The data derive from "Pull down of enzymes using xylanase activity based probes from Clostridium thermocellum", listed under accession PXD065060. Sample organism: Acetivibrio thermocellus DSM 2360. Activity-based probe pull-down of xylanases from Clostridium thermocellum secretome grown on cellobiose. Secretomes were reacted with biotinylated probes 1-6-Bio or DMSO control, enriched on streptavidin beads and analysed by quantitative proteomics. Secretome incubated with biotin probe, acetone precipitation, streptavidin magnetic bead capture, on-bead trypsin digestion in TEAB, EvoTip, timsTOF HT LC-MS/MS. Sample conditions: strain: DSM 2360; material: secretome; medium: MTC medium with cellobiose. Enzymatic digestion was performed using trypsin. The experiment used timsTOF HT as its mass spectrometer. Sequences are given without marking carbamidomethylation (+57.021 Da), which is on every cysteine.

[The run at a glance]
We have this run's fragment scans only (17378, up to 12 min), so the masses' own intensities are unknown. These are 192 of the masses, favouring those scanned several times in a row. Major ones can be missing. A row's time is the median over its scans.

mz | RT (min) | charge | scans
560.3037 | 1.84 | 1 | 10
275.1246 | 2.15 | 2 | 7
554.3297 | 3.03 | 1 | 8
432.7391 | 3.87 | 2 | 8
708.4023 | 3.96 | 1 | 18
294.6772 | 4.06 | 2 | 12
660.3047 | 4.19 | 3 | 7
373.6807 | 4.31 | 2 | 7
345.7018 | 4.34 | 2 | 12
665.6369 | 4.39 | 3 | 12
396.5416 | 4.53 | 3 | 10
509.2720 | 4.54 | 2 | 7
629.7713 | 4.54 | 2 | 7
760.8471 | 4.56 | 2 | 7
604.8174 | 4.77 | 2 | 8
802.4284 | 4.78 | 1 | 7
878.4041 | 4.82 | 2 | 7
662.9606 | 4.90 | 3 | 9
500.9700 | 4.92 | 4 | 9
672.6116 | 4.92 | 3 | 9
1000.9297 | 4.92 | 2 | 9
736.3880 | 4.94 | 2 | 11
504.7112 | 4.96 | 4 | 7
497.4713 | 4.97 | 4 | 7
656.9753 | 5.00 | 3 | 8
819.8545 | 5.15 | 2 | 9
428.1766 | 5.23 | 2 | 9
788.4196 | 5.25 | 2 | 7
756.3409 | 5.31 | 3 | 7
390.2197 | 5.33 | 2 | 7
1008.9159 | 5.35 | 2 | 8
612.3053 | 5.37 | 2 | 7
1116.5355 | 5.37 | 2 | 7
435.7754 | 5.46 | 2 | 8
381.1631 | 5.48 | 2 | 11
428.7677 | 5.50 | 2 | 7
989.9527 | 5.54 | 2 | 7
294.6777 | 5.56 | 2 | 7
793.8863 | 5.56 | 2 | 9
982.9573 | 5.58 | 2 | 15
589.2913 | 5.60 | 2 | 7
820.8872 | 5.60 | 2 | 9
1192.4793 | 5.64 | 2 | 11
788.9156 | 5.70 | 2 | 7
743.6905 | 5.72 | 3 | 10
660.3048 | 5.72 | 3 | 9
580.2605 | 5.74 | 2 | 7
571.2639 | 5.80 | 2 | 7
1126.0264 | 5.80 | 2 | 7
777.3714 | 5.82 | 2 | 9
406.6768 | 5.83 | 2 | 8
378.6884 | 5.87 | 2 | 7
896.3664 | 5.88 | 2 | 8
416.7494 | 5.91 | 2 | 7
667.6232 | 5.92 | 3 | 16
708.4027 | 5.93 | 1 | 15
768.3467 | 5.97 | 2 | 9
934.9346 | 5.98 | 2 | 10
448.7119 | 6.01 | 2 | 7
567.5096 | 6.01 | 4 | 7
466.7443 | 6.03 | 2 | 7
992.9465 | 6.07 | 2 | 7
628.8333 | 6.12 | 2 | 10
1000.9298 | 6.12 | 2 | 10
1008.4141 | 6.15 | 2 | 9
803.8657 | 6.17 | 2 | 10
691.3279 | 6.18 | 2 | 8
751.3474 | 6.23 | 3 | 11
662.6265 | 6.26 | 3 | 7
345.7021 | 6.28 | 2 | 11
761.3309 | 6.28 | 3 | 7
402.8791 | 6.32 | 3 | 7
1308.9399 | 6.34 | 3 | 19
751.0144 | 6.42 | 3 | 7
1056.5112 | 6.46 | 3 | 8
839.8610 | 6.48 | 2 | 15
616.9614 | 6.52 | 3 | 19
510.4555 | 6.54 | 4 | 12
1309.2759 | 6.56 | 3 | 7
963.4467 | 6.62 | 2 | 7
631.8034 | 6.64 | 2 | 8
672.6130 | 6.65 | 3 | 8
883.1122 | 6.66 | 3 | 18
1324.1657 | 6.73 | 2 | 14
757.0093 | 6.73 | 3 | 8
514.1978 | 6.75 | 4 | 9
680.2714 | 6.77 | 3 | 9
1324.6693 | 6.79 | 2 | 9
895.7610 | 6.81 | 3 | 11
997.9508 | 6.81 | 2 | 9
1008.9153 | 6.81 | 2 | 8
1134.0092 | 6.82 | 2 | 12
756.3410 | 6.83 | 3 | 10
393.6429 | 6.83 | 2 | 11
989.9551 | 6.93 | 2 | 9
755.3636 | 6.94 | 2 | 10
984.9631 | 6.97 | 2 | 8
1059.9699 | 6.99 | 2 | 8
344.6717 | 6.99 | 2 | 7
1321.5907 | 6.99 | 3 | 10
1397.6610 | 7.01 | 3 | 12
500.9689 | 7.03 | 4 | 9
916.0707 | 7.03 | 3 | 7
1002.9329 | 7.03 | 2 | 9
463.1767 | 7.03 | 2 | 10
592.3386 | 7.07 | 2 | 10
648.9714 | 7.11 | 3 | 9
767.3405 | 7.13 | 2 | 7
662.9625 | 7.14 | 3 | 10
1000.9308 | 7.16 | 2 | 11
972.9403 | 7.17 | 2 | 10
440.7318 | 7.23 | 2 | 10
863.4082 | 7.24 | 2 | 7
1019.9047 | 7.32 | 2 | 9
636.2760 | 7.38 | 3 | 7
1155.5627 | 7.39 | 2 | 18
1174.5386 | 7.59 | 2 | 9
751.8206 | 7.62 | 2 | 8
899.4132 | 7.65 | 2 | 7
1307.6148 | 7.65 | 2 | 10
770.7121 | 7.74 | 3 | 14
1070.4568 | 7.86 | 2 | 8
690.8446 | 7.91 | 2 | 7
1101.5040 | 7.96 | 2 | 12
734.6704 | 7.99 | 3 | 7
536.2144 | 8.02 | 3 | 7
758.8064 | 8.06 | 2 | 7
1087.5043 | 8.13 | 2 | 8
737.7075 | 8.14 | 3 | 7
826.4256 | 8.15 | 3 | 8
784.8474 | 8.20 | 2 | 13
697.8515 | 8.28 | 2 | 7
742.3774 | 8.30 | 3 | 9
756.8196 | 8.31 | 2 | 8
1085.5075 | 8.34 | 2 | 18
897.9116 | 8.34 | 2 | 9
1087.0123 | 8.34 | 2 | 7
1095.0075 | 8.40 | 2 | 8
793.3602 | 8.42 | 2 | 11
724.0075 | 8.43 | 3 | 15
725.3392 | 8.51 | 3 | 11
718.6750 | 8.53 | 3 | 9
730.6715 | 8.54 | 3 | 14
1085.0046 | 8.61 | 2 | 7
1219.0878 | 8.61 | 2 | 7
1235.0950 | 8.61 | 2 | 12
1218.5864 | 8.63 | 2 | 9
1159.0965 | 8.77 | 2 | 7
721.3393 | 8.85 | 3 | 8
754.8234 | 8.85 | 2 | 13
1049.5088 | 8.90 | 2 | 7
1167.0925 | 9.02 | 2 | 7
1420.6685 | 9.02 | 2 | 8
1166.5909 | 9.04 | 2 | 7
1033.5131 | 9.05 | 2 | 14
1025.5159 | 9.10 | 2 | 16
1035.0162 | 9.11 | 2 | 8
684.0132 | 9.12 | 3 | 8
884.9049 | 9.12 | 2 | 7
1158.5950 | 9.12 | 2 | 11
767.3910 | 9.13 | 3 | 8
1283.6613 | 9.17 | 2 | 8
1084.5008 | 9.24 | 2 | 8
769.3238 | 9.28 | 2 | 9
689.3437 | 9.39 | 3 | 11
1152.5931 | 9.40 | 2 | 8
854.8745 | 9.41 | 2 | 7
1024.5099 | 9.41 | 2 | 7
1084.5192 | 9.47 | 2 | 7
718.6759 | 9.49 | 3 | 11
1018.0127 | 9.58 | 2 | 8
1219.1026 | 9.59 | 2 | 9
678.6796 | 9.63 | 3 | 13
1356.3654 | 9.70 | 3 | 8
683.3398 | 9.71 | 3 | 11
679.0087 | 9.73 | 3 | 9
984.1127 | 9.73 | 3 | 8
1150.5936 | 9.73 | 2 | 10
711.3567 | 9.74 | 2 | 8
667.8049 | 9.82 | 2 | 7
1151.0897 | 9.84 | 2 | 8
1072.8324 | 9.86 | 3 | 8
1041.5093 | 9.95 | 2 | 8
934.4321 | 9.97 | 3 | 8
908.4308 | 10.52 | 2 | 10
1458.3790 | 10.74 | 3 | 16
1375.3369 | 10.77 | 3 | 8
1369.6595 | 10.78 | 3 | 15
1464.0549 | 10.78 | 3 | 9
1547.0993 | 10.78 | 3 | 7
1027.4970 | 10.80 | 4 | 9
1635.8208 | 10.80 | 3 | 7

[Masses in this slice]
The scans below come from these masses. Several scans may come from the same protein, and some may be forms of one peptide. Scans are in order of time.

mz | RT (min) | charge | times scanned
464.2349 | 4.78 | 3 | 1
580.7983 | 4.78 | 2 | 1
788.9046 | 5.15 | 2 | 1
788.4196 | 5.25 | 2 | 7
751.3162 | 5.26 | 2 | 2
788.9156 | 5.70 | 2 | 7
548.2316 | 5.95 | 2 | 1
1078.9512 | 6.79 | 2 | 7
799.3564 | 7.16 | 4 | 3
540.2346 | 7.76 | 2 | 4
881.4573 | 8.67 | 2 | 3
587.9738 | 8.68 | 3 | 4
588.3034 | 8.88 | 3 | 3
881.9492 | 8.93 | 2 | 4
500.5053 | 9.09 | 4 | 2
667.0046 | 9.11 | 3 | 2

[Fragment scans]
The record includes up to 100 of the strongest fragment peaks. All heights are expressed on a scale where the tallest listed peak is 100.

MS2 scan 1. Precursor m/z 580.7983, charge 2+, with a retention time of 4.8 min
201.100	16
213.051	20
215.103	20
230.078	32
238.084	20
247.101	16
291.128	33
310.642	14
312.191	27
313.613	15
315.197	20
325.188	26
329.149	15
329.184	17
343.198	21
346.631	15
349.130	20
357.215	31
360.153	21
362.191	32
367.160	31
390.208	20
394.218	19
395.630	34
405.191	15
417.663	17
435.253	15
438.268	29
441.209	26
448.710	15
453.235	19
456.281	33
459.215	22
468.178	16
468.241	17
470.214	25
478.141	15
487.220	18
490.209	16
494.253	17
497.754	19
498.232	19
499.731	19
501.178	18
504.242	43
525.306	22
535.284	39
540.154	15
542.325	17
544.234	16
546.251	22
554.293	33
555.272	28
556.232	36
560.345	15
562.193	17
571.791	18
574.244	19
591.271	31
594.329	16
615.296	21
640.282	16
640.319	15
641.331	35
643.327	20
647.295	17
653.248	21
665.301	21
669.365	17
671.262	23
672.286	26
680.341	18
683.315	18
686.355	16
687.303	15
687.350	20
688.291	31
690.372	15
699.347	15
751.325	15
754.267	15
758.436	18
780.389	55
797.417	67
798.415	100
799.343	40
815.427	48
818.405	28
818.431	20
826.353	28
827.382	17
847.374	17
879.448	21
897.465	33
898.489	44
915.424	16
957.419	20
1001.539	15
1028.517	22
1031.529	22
Peak labels: 230.078: y2-NH3, 247.101: y2, 325.188: b4-H2O, 329.149: y3-NH3, 343.198: b4, 357.215: internal-GSVL, 360.153: internal-NSGT, 438.268: b5-H2O, 456.281: b5, 487.220: y5-NH3, 504.242: y5, 571.791: p-H2O++, 574.244: y6-NH3, 591.271: y6, 640.319: b7-NH3, 687.303: y7-H2O, 688.291: y7-NH3, 797.417: b9-H2O, 815.427: b9, 818.405: y8, 897.465: b10-NH3
Candidates, best first:
- VGSVLNSGTVNN (99%)
Protein: Beta-xylanase (Cthe_0912, A3DDW7)

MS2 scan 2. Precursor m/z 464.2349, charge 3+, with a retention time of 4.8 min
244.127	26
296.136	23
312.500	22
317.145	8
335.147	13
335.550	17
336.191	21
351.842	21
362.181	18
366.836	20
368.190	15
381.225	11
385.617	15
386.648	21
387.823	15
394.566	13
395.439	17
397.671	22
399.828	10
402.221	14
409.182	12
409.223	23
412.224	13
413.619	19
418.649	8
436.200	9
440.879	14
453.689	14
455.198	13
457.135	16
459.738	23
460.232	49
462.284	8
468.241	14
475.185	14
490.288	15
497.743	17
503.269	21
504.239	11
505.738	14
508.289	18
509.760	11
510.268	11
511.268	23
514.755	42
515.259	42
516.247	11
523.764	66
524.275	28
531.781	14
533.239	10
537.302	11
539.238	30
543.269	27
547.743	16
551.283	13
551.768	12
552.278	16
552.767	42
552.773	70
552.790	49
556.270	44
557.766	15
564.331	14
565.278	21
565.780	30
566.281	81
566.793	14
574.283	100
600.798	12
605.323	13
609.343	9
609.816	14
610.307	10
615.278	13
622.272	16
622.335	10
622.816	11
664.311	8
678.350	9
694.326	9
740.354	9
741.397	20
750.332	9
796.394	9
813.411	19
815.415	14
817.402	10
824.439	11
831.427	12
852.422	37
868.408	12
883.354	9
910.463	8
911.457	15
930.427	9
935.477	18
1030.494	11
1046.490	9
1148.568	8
Peak labels: 244.127: y2, 296.136: b3, 317.145: internal-SQT, 381.225: a4, 409.223: b4, 459.738: b8++, 508.289: b5, 514.755: b9-H2O++, 515.259: b9-NH3++, 523.764: b9++, 539.238: internal-WHSQ, 565.278: b10-H2O++, 565.780: b10-NH3++, 574.283: b10++, 622.816: b11++, 813.411: b7-H2O, 831.427: b7
Candidates, best first:
- GHTLVWHSQTPQ (98%)
Protein: Beta-xylanase (Cthe_0912, A3DDW7)

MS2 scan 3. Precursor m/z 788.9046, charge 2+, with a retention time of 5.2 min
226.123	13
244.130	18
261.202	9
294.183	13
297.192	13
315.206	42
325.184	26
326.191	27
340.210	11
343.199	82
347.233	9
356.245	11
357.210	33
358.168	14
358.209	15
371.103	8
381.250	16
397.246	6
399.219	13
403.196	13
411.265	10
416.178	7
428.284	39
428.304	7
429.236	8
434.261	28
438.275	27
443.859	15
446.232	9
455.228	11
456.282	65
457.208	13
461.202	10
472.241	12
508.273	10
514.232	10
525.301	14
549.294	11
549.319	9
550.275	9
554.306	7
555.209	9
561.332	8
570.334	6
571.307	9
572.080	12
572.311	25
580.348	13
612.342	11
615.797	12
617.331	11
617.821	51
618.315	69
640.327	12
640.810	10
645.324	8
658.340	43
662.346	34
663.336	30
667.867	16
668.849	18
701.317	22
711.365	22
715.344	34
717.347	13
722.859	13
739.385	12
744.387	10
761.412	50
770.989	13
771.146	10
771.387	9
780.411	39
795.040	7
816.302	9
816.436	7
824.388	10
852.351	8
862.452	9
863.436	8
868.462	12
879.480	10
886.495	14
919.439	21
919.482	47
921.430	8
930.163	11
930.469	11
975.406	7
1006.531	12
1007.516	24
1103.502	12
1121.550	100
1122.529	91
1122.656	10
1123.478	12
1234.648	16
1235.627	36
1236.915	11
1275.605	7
Peak labels: 226.123: b3-H2O, 244.130: b3, 315.206: a4, 325.184: b4-H2O, 343.199: b4, 347.233: y3, 428.284: a5, 434.261: y4, 438.275: b5-H2O, 456.282: b5, 571.307: b6, 617.821: y12++, 640.327: b7-H2O, 645.324: y6-NH3, 658.340: b7, 662.346: y6, 739.385: y15++, 744.387: y7-NH3, 761.412: y7, 780.411: p-NH3++, 862.452: y8, 919.482: y9, 1006.531: y10, 1121.550: y11, 1234.648: y12
Candidates, best first:
- VGSVLN[+0.9840]SGTVNNSSIK (85%)
- other (15%)
Protein: Beta-xylanase (Cthe_0912, A3DDW7)

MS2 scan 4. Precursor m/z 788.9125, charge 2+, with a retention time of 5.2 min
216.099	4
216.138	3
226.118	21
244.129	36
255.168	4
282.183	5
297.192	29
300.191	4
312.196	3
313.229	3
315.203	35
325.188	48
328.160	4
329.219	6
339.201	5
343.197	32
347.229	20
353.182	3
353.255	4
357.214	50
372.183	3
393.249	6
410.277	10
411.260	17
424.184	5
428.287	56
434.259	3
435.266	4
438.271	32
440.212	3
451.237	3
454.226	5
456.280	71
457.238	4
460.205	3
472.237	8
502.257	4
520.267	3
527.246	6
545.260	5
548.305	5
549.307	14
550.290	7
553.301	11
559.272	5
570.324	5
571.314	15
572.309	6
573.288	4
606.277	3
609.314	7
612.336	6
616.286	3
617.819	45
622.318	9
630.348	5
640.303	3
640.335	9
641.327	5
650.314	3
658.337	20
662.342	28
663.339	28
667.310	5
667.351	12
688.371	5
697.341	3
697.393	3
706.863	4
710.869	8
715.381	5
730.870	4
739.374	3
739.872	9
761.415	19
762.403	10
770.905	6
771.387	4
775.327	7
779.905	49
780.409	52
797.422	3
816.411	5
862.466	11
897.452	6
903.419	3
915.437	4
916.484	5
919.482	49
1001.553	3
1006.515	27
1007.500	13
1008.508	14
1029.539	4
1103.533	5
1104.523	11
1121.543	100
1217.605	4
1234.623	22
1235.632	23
Same precursor as scan 3 and at about the same time. The peaks in common include that scan's y7, y8, y9, y10, y11, y12, y12++ and y15++.
Peak labels: 216.138: a3, 226.118: b3-H2O, 244.129: b3, 282.183: internal-SVL-H2O, 300.191: internal-SVL, 315.203: a4, 325.188: b4-H2O, 328.160: internal-VNN, 329.219: y3-H2O, 343.197: b4, 347.229: y3, 357.214: internal-GSVL, 428.287: a5, 434.259: y4, 438.271: b5-H2O, 451.237: y9-H2O++, 456.280: b5, 548.305: y5, 553.301: b6-H2O, 571.314: b6, 609.314: y12-NH3++, 617.819: y12++, 630.348: a7, 640.335: b7-H2O, 658.337: b7, 662.342: y6, 667.351: y13++, 697.341: b8-H2O, 710.869: y14++, 730.870: y15-NH3++, 739.374: y15++, 761.415: y7, 779.905: p-H2O++, 780.409: p-NH3++, 816.411: b9, 862.466: y8, 897.452: b10-H2O, 919.482: y9, 1006.515: y10, 1103.533: y11-H2O, 1104.523: y11-NH3, 1121.543: y11, 1217.605: y12-NH3, 1234.623: y12, 1235.632: y12 M+1
Candidates, best first:
- VGSVLN[+0.9840]SGTVNNSSIK (80%)
- other (20%)
Protein: Beta-xylanase (Cthe_0912, A3DDW7), if the peptide is right

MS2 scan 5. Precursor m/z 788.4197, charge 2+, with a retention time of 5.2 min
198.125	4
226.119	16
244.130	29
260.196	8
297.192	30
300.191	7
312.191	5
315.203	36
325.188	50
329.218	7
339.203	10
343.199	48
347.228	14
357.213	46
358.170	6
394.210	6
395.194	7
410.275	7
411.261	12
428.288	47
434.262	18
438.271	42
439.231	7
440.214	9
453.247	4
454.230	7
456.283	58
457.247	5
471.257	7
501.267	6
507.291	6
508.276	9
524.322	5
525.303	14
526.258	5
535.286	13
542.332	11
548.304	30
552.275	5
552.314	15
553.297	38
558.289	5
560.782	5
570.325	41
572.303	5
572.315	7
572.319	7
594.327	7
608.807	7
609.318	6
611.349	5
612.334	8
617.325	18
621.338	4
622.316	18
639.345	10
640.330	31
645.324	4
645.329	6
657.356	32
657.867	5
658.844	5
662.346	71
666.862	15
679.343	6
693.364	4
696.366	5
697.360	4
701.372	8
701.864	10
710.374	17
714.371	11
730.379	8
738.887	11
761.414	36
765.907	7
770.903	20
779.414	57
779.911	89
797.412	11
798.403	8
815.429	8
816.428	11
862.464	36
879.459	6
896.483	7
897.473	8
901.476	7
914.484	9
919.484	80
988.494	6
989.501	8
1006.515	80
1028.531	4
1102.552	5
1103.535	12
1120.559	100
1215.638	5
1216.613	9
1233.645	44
Relative to scan 3, the neutral mass is about 0.97 Da lighter. The peaks in common include scan 3's b5, y3, y4, y6, y7, y8, y9 and y10. Shifted by that mass, divided by the ion's charge: scan 3's b6 to 570.325, b7 to 657.356, y11 to 1120.559, y12++ to 617.325, y15++ to 738.887.
Peak labels: 226.119: b3-H2O, 244.130: b3, 260.196: y2, 300.191: internal-SVL, 315.203: a4, 325.188: b4-H2O, 329.218: y3-H2O, 343.199: b4, 347.228: y3, 357.213: internal-GSVL, 428.288: a5, 434.262: y4, 438.271: b5-H2O, 456.283: b5, 542.332: a6, 548.304: y5, 552.275: y11-NH3++, 552.314: b6-H2O, 553.297: b6-NH3, 560.782: y11++, 570.325: b6, 608.807: y12-NH3++, 617.325: y12++, 639.345: b7-H2O, 640.330: b7-NH3, 645.324: y6-NH3, 657.356: b7, 662.346: y6, 666.862: y13++, 696.366: b8-H2O, 697.360: b8-NH3, 701.372: y14-H2O++, 701.864: y14-NH3++, 710.374: y14++, 714.371: b8, 730.379: y15-NH3++, 738.887: y15++, 761.414: y7, 779.414: p-H2O++, 779.911: p-NH3++, 797.412: b9-H2O, 798.403: b9-NH3, 815.429: b9, 862.464: y8, 896.483: b10-H2O, 897.473: b10-NH3, 901.476: y9-H2O, 914.484: b10, 919.484: y9, 988.494: y10-H2O, 989.501: y10-NH3, 1006.515: y10, 1028.531: b11, 1102.552: y11-H2O, 1103.535: y11-NH3, 1120.559: y11, 1215.638: y12-H2O, 1216.613: y12-NH3, 1233.645: y12
Candidates, best first:
- VGSVLNSGTVNNSSIK (99%)
Protein: Beta-xylanase (Cthe_0912, A3DDW7)

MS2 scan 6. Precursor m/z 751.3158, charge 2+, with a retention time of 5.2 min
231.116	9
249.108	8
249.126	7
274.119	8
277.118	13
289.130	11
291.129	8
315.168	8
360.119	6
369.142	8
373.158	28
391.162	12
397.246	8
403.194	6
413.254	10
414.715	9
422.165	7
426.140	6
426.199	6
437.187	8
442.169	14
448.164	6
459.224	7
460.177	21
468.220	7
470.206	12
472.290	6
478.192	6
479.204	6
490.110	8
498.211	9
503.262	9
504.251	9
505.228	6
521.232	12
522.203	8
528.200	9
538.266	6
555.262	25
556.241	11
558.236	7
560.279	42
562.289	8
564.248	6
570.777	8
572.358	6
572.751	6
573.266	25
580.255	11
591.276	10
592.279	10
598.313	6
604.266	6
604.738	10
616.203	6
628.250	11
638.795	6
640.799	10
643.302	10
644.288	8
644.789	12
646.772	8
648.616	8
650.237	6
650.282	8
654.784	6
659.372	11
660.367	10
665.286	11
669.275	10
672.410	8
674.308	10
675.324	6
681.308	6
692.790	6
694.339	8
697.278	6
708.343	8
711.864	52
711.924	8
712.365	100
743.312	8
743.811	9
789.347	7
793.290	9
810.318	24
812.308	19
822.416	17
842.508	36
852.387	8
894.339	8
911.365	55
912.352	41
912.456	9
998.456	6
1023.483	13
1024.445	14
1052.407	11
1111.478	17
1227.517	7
Peak labels: 249.126: a2, 277.118: b2, 315.168: internal-NSI, 373.158: b3-H2O, 391.162: b3, 460.177: b4-H2O, 478.192: b4, 521.232: y4, 556.241: y9++, 573.266: b5-H2O, 591.276: b5, 604.266: y10-H2O++, 650.282: y5, 674.308: b6-H2O, 793.290: y6-NH3, 810.318: y6, 894.339: y7-NH3, 911.365: y7, 1024.445: y8, 1111.478: y9
Candidates, best first:
- EFNSITCENEMK (99%)
Protein: Beta-xylanase (Cthe_0912, A3DDW7)

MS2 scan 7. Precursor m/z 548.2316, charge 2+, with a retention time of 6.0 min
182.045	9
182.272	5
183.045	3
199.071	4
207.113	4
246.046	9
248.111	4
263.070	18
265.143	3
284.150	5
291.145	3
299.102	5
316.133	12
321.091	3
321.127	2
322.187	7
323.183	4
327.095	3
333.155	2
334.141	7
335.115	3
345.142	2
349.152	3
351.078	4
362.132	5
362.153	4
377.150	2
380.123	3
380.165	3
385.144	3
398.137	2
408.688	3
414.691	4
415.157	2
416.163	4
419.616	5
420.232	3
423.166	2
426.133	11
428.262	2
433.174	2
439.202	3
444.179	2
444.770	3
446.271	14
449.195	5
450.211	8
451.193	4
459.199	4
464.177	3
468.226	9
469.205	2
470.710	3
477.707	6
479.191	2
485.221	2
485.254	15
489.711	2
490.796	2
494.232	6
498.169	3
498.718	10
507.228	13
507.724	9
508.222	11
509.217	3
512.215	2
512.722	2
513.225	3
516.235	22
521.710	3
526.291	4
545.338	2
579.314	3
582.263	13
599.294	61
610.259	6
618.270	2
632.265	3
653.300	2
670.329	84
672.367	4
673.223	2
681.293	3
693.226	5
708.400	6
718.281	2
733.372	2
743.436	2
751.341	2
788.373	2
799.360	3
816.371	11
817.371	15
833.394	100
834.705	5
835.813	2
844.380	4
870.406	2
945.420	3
Peak labels: 199.071: b2-CH4SO, 263.070: b2, 322.187: y2, 349.152: internal-YAN, 398.137: a3, 408.688: y6-NH3++, 426.133: b3, 433.174: b4-CH4SO, 468.226: y3-NH3, 485.254: y3, 512.215: internal-YANY, 516.235: p-CH4SO++, 582.263: y4-NH3, 599.294: y4, 653.300: y5-NH3, 670.329: y5, 816.371: y6-NH3, 833.394: y6
Candidates, best first:
- DM[+15.9949]YANYFR (99%)
Protein: Beta-xylanase (Cthe_0912, A3DDW7)

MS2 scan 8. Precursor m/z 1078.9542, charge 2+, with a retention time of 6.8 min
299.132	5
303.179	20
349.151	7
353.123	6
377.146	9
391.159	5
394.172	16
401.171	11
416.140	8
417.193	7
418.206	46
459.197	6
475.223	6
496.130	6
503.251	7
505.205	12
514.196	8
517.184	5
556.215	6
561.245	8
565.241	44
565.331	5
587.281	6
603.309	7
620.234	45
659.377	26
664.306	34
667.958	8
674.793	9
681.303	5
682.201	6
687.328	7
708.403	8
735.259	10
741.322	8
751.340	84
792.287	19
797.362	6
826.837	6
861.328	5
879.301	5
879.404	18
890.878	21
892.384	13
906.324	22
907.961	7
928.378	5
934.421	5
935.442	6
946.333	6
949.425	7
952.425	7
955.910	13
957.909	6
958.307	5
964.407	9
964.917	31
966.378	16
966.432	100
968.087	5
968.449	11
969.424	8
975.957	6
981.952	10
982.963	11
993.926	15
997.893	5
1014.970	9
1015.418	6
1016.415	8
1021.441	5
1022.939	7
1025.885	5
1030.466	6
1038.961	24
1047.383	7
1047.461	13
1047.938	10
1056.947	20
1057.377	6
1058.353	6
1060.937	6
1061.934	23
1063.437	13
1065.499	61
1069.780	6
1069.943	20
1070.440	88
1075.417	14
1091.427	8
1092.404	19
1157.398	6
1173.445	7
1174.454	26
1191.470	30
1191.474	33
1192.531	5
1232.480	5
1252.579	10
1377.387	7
Peak labels: 303.179: y2, 349.151: a3, 377.146: b3, 391.159: internal-FQD, 416.140: internal-QDN[+0.9840]G, 418.206: y3, 505.205: b4, 565.241: y4, 620.234: b5, 664.306: y5, 674.793: y11-NH3++, 735.259: b6, 751.340: y6, 792.287: b7, 879.404: y7, 890.878: y15++, 906.324: b8, 955.910: y16-NH3++, 964.407: y16++, 966.432: y8, 1021.441: y17++, 1065.499: y9, 1069.943: p-H2O++, 1070.440: p-NH3++, 1092.404: b9, 1173.445: b10-H2O, 1174.454: b10-NH3, 1191.470: b10
Candidates, best first:
- DNFQDN[+0.9840]GNWVSQSVM[+15.9949]DQR (98%)
Protein: Beta-xylanase (Cthe_0912, A3DDW7)

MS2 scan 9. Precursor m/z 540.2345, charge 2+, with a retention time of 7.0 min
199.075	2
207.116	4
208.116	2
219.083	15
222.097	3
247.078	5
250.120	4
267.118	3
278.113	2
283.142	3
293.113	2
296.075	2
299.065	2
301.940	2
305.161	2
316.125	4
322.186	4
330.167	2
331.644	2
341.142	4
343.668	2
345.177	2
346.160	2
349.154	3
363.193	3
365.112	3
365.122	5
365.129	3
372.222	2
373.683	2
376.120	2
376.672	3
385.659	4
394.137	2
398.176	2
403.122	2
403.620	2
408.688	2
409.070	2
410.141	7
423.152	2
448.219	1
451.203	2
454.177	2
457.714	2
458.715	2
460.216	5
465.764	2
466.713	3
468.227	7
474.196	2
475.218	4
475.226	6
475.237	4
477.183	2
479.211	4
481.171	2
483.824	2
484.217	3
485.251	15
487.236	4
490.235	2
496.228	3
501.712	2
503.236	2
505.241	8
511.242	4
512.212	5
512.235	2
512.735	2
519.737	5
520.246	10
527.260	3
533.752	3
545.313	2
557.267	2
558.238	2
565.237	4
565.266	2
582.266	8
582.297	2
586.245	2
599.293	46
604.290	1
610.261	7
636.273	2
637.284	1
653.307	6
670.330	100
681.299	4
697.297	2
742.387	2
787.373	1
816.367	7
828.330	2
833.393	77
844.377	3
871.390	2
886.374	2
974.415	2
Relative to scan 7, the neutral mass is about 15.99 Da lighter. Shared peaks include that scan's y2, y3, y4, y5 and y6. Moved by the same mass: scan 7's b2 to 247.078, b3 to 410.141.
Peak labels: 219.083: a2, 247.078: b2, 250.120: internal-NY-CO, 278.113: internal-NY, 305.161: y2-NH3, 322.186: y2, 408.688: y6-NH3++, 410.141: b3, 468.227: y3-NH3, 481.171: b4, 485.251: y3, 512.212: internal-YANY, 582.266: y4-NH3, 599.293: y4, 653.307: y5-NH3, 670.330: y5, 816.367: y6-NH3, 833.393: y6
Candidates, best first:
- DMYANYFR (99%)
Protein: Beta-xylanase (Cthe_0912, A3DDW7)

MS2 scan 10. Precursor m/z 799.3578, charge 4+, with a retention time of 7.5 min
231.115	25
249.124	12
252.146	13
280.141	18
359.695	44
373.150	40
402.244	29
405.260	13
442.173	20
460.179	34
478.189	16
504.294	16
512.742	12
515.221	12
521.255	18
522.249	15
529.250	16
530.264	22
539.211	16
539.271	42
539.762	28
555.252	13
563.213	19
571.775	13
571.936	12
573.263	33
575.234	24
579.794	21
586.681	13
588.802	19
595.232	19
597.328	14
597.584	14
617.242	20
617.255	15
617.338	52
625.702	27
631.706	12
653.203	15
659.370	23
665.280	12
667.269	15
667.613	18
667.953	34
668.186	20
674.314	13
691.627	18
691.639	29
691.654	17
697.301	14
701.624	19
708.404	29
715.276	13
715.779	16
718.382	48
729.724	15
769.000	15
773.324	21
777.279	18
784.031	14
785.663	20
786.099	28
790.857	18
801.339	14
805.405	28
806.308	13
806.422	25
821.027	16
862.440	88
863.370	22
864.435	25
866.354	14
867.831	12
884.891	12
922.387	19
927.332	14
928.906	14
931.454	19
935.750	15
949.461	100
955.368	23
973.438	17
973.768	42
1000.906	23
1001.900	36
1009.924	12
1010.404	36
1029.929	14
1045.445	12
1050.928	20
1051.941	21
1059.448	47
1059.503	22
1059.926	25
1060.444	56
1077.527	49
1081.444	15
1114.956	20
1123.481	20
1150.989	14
Peak labels: 249.124: a2, 252.146: y4++, 359.695: y6++, 373.150: b3-H2O, 402.244: y3, 460.179: b4-H2O, 478.189: b4, 530.264: y10-H2O++, 539.271: y10++, 573.263: b5-H2O, 579.794: y11-H2O++, 588.802: y11++, 597.328: internal-PDATLV, 617.338: y5, 674.314: b6-H2O, 718.382: y6, 805.405: y7, 862.440: y8, 931.454: y9-H2O, 949.461: y9, 973.438: y26+++, 973.768: y26+++ M+1, 1000.906: b17-H2O++, 1009.924: b17++, 1050.928: b18-NH3++, 1059.448: b18++, 1059.503: y10-H2O, 1077.527: y10, 1114.956: b19-NH3++, 1123.481: b19++
Candidates, best first:
- EFNSITCENEMKPDATLVQSGSTNTNIR + a calcium ion in place of two protons (+37.947 Da) (site open) (40%)
- other (60%)
Protein: Beta-xylanase (Cthe_0912, A3DDW7), if the peptide is right

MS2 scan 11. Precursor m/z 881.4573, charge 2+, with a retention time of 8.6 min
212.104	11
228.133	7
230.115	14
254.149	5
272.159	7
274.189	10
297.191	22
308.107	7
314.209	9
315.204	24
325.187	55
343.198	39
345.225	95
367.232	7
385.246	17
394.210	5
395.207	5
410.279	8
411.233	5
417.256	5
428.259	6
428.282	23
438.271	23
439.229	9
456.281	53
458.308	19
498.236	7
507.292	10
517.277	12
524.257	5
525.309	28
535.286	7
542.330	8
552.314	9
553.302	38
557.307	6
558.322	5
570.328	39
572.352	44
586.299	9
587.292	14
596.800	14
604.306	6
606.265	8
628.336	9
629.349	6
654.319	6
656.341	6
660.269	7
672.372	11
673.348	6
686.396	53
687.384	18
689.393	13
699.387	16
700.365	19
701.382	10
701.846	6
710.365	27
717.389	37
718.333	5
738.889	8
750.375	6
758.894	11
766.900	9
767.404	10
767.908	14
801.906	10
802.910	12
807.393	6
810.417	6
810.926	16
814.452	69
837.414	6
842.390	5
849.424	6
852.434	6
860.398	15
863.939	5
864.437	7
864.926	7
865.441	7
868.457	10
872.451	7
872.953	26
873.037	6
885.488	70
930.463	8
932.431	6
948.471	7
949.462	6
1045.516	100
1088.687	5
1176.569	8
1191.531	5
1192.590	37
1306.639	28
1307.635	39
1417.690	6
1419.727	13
Peak labels: 212.104: b3-H2O, 228.133: internal-LN, 230.115: b3, 254.149: internal-ASI-H2O, 272.159: internal-ASI, 274.189: y2, 308.107: internal-FC, 314.209: internal-SIL, 315.204: a4, 325.187: b4-H2O, 343.198: b4, 345.225: y3, 385.246: internal-ASIL, 438.271: b5-H2O, 456.281: b5, 458.308: y4, 542.330: a6, 552.314: b6-H2O, 553.302: b6-NH3, 570.328: b6, 572.352: y5, 596.800: y10++, 686.396: y6, 699.387: b7-H2O, 700.365: b7-NH3, 701.846: y12-NH3++, 710.365: y12++, 717.389: b7, 766.900: y13++, 767.404: y13++ M+1, 767.908: y13++ M+2, 801.906: y14-NH3++, 810.417: y14++, 814.452: y7, 837.414: y15-NH3++, 860.398: b8-NH3, 868.457: y8-NH3, 872.451: p-H2O++, 872.953: p-NH3++, 885.488: y8, 930.463: b9-H2O, 948.471: b9, 1045.516: y9, 1192.590: y10, 1306.639: y11, 1307.635: y11 M+1, 1417.690: b13, 1419.727: y12
Candidates, best first:
- AASILNFCAQNNIAVR (99%)
Protein: Beta-xylanase (Cthe_0912, A3DDW7)

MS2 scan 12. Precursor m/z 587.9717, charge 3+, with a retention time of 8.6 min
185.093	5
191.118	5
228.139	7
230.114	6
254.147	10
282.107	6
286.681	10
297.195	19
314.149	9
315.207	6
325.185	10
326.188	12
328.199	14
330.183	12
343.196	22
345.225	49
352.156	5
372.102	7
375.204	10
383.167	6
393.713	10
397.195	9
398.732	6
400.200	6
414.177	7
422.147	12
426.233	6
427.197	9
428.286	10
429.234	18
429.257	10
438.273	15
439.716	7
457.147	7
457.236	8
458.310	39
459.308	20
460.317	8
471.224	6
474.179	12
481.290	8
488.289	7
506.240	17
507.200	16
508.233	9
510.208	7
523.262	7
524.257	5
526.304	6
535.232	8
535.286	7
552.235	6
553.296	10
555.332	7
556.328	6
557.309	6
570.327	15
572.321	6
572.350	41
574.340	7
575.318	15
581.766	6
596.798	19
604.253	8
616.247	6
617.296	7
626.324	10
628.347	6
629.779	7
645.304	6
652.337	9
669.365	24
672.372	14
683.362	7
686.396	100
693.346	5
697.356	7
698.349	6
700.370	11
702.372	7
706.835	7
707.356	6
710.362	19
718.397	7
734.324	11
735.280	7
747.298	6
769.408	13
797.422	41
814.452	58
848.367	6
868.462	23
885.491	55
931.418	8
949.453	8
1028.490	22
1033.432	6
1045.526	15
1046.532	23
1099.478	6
The same neutral mass as scan 11, at another charge and at about the same time. Shared peaks include scan 11's y4, y5, y6, y7, y8, y9, y10++ and y12++.
Peak labels: 230.114: b3, 286.681: y5++, 325.185: b4-H2O, 328.199: y3-NH3, 343.196: b4, 345.225: y3, 375.204: internal-LNF, 422.147: internal-NFC, 438.273: b5-H2O, 458.310: y4, 474.179: internal-CAQN, 488.289: internal-ILNF, 507.200: internal-FCAQ, 523.262: y9++, 535.232: internal-LNFC, 553.296: b6-NH3, 555.332: y5-NH3, 570.327: b6, 572.350: y5, 596.798: y10++, 645.304: y11-NH3++, 669.365: y6-NH3, 686.396: y6, 700.370: b7-NH3, 710.362: y12++, 797.422: y7-NH3, 814.452: y7, 868.462: y8-NH3, 885.491: y8, 1028.490: y9-NH3, 1045.526: y9
Candidates, best first:
- AASILNFCAQNNIAVR (99%)
Protein: Beta-xylanase (Cthe_0912, A3DDW7)

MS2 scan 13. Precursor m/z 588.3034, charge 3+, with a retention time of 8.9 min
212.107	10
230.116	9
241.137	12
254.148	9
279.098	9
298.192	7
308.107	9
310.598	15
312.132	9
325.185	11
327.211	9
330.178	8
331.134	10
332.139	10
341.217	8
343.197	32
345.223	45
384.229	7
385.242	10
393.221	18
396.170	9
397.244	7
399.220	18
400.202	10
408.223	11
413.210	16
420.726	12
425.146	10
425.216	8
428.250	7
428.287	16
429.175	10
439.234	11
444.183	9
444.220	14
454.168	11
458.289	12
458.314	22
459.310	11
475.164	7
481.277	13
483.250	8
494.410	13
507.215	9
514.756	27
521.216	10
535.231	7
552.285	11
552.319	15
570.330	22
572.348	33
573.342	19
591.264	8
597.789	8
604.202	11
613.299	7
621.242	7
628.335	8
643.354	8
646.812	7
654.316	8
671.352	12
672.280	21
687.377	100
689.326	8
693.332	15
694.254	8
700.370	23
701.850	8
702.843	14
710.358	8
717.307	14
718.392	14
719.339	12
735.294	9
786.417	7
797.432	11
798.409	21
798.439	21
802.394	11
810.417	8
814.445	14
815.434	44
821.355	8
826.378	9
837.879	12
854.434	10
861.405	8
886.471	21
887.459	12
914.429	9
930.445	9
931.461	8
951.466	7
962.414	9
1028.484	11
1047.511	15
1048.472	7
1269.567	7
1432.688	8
Against scan 11, the neutral mass is about 0.99 Da heavier. The peaks in common include scan 11's b3, b4, b6, y3, y4 and y5. Shifted by that mass: that scan's y6 to 687.377, y7 to 815.434, y8 to 886.471.
Peak labels: 212.107: b3-H2O, 230.116: b3, 325.185: b4-H2O, 327.211: y3-H2O, 341.217: internal-ILN, 343.197: b4, 345.223: y3, 385.242: internal-ASIL, 408.223: y7++, 428.250: internal-SILN, 429.175: internal-AQN[+0.9840]N, 458.314: y4, 535.231: internal-LNFC, 552.319: b6-H2O, 570.330: b6, 572.348: y5, 654.316: y11++, 687.377: y6, 700.370: b7-NH3, 798.409: y7-NH3, 802.394: y14-NH3++, 815.434: y7, 886.471: y8, 930.445: b9-H2O
Candidates, best first:
- AASILNFCAQN[+0.9840]NIAVR (75%)
- AASILNFCAQNN[+0.9840]IAVR (20%)
These differ only in where the modification sits.
Protein: Beta-xylanase (Cthe_0912, A3DDW7)

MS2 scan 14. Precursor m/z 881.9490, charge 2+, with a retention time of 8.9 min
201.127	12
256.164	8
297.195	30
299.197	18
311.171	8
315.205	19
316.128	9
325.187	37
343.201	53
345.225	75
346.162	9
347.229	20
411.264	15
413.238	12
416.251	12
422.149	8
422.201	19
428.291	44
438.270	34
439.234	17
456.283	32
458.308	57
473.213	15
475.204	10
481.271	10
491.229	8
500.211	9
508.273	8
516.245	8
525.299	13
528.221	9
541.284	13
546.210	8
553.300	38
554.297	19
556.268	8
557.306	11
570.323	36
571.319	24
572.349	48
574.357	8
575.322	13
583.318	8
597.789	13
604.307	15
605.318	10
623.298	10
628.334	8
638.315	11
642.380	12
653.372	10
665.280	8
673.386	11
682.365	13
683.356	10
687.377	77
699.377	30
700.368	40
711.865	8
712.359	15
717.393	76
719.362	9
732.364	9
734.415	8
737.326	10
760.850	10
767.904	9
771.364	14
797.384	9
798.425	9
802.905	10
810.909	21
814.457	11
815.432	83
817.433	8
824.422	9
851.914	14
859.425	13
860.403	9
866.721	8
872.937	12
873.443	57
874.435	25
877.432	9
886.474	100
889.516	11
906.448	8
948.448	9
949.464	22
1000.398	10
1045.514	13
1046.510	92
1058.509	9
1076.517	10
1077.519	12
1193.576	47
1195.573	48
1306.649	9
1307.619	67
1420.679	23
Compared with scan 11, this peptide measures about 0.98 Da heavier. Shared peaks include scan 11's b4, b5, b6, b7, y3, y4 and y5. Shifted by that mass: scan 11's y6 to 687.377, y7 to 815.432, y8 to 886.474, y9 to 1046.510, y10 to 1193.576.
Peak labels: 315.205: a4, 325.187: b4-H2O, 343.201: b4, 345.225: y3, 422.149: internal-NFC, 438.270: b5-H2O, 456.283: b5, 458.308: y4, 553.300: b6-NH3, 570.323: b6, 572.349: y5, 687.377: y6, 699.377: b7-H2O, 700.368: b7-NH3, 717.393: b7, 798.425: y7-NH3, 810.909: y14++, 815.432: y7, 859.425: b8-H2O, 860.403: b8-NH3, 872.937: p-H2O++, 873.443: p-NH3++, 877.432: b8, 886.474: y8, 948.448: b9, 1046.510: y9, 1058.509: b10-H2O, 1076.517: b10, 1077.519: b10 M+1, 1193.576: y10, 1307.619: y11, 1420.679: y12
Candidates, best first:
- AASILNFCAQN[+0.9840]NIAVR (85%)
- AASILNFCAQNN[+0.9840]IAVR (15%)
These differ only in where the modification sits.
Protein: Beta-xylanase (Cthe_0912, A3DDW7)

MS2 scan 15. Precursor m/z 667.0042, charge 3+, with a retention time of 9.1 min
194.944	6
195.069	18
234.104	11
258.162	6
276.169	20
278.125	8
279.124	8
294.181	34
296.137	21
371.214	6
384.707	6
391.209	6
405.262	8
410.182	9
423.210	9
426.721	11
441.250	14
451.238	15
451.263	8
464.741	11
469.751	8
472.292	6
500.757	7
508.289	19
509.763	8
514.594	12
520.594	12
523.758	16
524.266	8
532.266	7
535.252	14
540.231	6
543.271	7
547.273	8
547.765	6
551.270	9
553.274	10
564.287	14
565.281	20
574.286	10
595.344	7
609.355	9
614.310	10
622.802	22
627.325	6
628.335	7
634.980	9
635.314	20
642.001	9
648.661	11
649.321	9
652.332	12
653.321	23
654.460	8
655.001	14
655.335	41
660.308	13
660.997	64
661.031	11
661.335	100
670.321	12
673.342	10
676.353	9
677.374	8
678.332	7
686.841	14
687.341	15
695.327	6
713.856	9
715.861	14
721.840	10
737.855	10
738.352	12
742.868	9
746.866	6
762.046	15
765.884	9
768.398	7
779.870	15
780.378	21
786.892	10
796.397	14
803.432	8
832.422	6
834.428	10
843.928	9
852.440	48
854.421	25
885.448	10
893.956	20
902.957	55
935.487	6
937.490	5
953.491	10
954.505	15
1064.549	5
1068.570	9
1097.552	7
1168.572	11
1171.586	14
Relative to scan 2, this peptide measures about 608.31 Da heavier. Shared peaks include that scan's b3, b5, b9++, b10++ and b11++. Moved by the same mass: scan 2's y2 to 852.440 (y6 here).
Peak labels: 276.169: y2-H2O, 278.125: b3-H2O, 294.181: y2, 296.137: b3, 391.209: b4-H2O, 423.210: internal-VWH, 426.721: y6++, 441.250: y3, 451.263: internal-HTLV, 508.289: b5, 523.758: b9++, 532.266: y8-H2O++, 565.281: b10-H2O++, 574.286: b10++, 614.310: b11-NH3++, 622.802: b11++, 627.325: y4, 653.321: y10++, 660.997: p-H2O+++, 661.335: p-NH3+++, 676.353: b6-H2O, 678.332: b12-NH3++, 686.841: b12++, 687.341: b12++ M+1, 737.855: y11-NH3++, 738.352: y5-NH3, 779.870: b13++, 780.378: b13++ M+1, 786.892: y12-H2O++, 843.928: y13-NH3++, 852.440: y6, 893.956: y14-H2O++, 902.957: y14++, 935.487: y7-H2O, 953.491: y7, 1168.572: y9
Candidates, best first:
- GHTLVWHSQTPQWFFK (99%)
Protein: Beta-xylanase (Cthe_0912, A3DDW7)

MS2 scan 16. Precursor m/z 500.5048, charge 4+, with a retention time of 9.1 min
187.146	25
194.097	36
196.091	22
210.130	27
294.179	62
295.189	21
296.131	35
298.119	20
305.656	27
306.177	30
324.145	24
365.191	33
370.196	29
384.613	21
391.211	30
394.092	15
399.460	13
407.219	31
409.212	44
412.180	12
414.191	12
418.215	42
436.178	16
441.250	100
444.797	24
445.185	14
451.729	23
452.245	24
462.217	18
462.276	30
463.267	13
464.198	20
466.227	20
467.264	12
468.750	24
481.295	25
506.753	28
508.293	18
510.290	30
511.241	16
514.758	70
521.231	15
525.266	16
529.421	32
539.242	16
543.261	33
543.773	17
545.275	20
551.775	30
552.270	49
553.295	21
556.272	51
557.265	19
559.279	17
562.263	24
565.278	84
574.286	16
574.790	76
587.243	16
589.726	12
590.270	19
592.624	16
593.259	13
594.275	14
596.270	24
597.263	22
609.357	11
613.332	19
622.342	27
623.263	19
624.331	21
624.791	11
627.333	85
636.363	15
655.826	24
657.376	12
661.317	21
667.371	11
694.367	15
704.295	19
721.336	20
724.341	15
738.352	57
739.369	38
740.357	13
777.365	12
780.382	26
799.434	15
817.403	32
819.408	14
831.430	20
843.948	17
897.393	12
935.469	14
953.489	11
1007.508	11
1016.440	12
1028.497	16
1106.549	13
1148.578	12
The same neutral mass as scan 15, in a different charge state and at about the same time. Shared peaks include scan 15's b3, b5, b10++, y2, y3, y4 and y7.
Peak labels: 294.179: y2, 296.131: b3, 305.656: y4-NH3++, 391.211: b4-H2O, 407.219: b7-H2O++, 409.212: b4, 418.215: y6-NH3++, 441.250: y3, 462.217: internal-QWF, 508.293: b5, 514.758: b9-H2O++, 565.278: b10-H2O++, 574.286: b10++, 627.333: y4, 694.367: b6, 738.352: y5-NH3, 831.430: b7, 935.469: y7-H2O, 953.489: y7, 1028.497: b9-H2O
Candidates, best first:
- GHTLVWHSQTPQWFFK (99%)
Protein: Beta-xylanase (Cthe_0912, A3DDW7)

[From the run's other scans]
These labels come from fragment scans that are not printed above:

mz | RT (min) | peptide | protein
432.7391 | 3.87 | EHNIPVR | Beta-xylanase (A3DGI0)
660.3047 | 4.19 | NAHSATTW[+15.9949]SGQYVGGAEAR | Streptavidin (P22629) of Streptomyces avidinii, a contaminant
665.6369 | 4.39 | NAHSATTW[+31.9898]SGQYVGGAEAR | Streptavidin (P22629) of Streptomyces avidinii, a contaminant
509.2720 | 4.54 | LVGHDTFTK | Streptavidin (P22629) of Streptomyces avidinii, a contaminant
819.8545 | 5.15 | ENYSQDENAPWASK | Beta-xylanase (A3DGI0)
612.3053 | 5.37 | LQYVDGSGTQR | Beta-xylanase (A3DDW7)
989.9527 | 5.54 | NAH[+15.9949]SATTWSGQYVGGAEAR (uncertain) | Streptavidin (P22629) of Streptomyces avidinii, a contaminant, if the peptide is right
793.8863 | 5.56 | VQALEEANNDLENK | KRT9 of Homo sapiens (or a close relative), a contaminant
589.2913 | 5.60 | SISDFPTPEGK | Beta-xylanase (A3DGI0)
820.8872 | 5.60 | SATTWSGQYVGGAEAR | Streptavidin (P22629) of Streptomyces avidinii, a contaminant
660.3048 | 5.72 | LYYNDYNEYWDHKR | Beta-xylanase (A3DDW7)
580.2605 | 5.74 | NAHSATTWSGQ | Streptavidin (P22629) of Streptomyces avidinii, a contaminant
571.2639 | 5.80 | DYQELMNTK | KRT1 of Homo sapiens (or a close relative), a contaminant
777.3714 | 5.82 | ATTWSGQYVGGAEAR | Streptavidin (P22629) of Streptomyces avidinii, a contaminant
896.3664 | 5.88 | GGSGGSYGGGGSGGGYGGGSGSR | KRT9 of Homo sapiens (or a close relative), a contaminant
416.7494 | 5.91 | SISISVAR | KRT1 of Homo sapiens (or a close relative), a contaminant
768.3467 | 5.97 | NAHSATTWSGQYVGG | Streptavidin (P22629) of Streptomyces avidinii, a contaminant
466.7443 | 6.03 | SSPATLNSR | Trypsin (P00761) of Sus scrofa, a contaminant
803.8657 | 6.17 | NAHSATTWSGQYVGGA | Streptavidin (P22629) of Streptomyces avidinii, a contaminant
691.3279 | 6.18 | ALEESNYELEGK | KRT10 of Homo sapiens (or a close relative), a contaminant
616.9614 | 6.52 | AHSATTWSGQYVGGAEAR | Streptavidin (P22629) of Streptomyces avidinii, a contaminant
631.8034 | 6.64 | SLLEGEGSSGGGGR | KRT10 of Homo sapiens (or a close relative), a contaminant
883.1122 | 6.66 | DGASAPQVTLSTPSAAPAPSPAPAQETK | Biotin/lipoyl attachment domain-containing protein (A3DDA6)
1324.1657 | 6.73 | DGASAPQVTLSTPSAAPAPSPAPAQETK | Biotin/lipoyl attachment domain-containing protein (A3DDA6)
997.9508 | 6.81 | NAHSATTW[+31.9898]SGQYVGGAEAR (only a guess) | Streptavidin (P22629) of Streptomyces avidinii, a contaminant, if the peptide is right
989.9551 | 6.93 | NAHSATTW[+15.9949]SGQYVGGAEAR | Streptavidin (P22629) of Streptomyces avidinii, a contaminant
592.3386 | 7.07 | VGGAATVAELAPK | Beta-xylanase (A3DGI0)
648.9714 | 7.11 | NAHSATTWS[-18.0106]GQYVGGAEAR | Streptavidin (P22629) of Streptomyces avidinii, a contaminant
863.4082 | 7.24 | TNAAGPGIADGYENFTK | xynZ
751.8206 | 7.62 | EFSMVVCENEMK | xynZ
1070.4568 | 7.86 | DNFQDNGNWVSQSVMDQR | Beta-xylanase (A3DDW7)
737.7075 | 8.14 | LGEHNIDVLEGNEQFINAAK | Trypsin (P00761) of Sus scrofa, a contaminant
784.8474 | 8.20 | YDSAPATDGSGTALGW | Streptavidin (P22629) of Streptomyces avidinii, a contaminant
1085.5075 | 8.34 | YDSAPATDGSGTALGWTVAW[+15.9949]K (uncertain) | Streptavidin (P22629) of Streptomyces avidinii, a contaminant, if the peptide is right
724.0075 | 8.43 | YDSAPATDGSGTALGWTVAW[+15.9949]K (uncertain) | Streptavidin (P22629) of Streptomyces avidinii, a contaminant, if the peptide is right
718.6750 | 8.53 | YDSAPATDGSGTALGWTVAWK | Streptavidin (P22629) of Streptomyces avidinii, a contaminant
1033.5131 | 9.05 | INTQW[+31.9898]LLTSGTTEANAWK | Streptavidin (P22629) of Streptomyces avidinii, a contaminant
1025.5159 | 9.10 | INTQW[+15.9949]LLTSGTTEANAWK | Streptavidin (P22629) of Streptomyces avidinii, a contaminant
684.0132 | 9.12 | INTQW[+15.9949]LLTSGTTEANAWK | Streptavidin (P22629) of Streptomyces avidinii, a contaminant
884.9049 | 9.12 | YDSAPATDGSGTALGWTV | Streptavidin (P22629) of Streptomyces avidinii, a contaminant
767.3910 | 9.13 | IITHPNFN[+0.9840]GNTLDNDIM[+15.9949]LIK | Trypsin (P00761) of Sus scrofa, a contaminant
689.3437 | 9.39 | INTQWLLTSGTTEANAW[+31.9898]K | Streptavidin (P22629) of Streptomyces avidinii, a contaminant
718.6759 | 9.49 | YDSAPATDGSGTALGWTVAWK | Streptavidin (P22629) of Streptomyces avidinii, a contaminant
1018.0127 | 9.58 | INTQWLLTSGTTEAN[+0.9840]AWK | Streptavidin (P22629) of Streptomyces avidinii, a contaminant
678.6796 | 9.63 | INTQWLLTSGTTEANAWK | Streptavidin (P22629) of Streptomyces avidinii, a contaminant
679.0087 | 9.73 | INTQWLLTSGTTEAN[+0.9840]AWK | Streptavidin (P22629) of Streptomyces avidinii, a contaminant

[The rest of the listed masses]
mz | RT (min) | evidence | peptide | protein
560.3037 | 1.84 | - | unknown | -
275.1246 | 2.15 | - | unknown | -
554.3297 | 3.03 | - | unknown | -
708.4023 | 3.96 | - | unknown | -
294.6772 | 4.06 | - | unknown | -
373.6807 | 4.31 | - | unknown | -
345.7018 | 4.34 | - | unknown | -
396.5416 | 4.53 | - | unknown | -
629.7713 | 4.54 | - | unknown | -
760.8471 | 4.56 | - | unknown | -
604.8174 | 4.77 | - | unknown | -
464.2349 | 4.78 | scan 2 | GHTLVWHSQTPQ | Beta-xylanase (A3DDW7)
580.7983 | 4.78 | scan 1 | VGSVLNSGTVNN | Beta-xylanase (A3DDW7)
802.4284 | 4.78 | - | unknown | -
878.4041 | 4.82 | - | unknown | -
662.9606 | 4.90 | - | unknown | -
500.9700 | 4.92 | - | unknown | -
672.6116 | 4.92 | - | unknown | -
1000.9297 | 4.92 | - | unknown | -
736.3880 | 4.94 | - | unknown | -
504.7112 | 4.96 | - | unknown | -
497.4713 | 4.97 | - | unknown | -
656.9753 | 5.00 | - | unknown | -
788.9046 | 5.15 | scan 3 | VGSVLN[+0.9840]SGTVNNSSIK | Beta-xylanase (A3DDW7)
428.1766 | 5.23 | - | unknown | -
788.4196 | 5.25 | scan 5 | VGSVLNSGTVNNSSIK | Beta-xylanase (A3DDW7)
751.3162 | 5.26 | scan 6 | EFNSITCENEMK | Beta-xylanase (A3DDW7)
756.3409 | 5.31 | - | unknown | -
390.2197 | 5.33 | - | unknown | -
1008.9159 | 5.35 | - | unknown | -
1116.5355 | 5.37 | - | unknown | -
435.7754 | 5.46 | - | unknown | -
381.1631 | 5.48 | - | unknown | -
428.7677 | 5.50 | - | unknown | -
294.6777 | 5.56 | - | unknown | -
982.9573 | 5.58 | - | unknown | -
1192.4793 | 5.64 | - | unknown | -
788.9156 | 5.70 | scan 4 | VGSVLN[+0.9840]SGTVNNSSIK (uncertain) | Beta-xylanase (A3DDW7), if the peptide is right
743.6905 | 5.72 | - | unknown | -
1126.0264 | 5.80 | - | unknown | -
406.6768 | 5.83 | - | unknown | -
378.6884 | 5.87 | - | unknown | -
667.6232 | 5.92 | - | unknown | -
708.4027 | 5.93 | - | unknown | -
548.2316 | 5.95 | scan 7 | DM[+15.9949]YANYFR | Beta-xylanase (A3DDW7)
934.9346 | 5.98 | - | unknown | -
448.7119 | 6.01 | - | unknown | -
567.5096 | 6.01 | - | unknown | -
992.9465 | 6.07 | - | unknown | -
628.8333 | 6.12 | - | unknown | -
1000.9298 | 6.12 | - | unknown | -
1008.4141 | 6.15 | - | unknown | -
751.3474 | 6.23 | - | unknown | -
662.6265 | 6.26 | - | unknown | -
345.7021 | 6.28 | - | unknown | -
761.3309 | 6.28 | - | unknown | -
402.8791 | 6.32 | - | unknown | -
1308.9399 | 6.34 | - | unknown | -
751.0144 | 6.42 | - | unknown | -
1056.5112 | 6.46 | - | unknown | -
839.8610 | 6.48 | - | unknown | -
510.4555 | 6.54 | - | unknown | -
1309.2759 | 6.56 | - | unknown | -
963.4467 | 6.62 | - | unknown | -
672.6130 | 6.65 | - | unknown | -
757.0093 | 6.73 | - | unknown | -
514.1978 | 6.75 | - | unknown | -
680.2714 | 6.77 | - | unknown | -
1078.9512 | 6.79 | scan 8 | DNFQDN[+0.9840]GNWVSQSVM[+15.9949]DQR | Beta-xylanase (A3DDW7)
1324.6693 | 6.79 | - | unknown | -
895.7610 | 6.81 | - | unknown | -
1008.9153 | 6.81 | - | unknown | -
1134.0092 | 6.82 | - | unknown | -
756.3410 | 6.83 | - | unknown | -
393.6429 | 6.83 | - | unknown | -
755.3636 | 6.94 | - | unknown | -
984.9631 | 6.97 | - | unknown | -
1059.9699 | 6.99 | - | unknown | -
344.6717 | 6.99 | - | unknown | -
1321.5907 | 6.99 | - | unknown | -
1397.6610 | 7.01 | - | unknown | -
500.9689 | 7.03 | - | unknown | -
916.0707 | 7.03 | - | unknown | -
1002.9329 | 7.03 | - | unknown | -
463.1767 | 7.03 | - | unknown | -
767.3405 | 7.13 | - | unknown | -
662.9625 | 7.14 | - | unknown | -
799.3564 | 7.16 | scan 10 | EFNSITCENEMKPDATLVQSGSTNTNIR and a calcium ion in place of two protons (+37.947 Da), position not fixed by the fragments (only a guess) | Beta-xylanase (A3DDW7), if the peptide is right
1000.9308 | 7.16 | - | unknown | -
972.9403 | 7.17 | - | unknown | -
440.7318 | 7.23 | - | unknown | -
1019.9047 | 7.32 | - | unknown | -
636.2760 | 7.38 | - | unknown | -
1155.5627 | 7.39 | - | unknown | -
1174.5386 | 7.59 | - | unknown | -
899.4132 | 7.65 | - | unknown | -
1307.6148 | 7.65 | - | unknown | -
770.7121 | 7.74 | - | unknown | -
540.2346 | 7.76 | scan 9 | DMYANYFR | Beta-xylanase (A3DDW7)
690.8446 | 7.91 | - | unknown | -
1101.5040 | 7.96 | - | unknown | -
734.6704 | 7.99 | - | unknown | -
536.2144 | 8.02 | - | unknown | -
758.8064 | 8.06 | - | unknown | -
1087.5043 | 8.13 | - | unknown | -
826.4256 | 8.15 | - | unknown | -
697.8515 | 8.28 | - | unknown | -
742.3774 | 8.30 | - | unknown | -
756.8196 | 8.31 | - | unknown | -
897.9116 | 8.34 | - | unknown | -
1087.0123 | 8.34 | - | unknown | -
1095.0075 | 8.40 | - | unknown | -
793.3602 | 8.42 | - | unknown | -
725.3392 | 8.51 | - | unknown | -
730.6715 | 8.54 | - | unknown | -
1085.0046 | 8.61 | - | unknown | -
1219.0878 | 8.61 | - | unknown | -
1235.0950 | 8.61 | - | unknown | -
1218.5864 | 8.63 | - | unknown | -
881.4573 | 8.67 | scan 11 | AASILNFCAQNNIAVR | Beta-xylanase (A3DDW7)
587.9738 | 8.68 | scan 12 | AASILNFCAQNNIAVR | Beta-xylanase (A3DDW7)
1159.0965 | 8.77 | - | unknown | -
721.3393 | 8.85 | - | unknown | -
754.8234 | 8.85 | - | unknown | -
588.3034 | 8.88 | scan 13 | AASILNFCAQN[+0.9840]NIAVR (site uncertain) | Beta-xylanase (A3DDW7)
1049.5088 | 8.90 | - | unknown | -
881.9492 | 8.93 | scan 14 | AASILNFCAQN[+0.9840]NIAVR (site uncertain) | Beta-xylanase (A3DDW7)
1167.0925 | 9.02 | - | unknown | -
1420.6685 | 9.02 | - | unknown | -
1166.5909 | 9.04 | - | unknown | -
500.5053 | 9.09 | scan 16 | GHTLVWHSQTPQWFFK | Beta-xylanase (A3DDW7)
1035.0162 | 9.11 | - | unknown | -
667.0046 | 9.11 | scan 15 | GHTLVWHSQTPQWFFK | Beta-xylanase (A3DDW7)
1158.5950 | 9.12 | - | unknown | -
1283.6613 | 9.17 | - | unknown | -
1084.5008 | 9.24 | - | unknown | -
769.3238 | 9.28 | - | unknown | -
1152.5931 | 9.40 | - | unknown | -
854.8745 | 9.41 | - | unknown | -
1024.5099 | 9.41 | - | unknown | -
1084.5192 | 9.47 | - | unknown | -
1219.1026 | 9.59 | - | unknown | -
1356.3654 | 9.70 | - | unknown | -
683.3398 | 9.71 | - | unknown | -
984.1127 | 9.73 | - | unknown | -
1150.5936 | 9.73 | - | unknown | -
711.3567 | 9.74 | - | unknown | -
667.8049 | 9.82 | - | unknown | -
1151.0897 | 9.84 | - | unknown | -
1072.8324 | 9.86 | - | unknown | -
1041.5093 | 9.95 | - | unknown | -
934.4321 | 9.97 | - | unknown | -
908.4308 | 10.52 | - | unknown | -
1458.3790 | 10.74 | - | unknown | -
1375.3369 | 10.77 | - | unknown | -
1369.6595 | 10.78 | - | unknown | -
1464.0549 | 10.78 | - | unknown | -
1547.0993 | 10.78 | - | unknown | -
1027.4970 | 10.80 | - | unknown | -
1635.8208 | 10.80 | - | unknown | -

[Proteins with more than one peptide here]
- Scans 1, 2, 3, 5, 6, 7, 8, 9, 11, 12, 13, 14, 15 and 16: 8 peptides of Beta-xylanase (Cthe_0912, A3DDW7). These scans cover residues 197-220, 226-237 and 259-308 of its 1077 residues. Scans 4 and 10 may belong here too.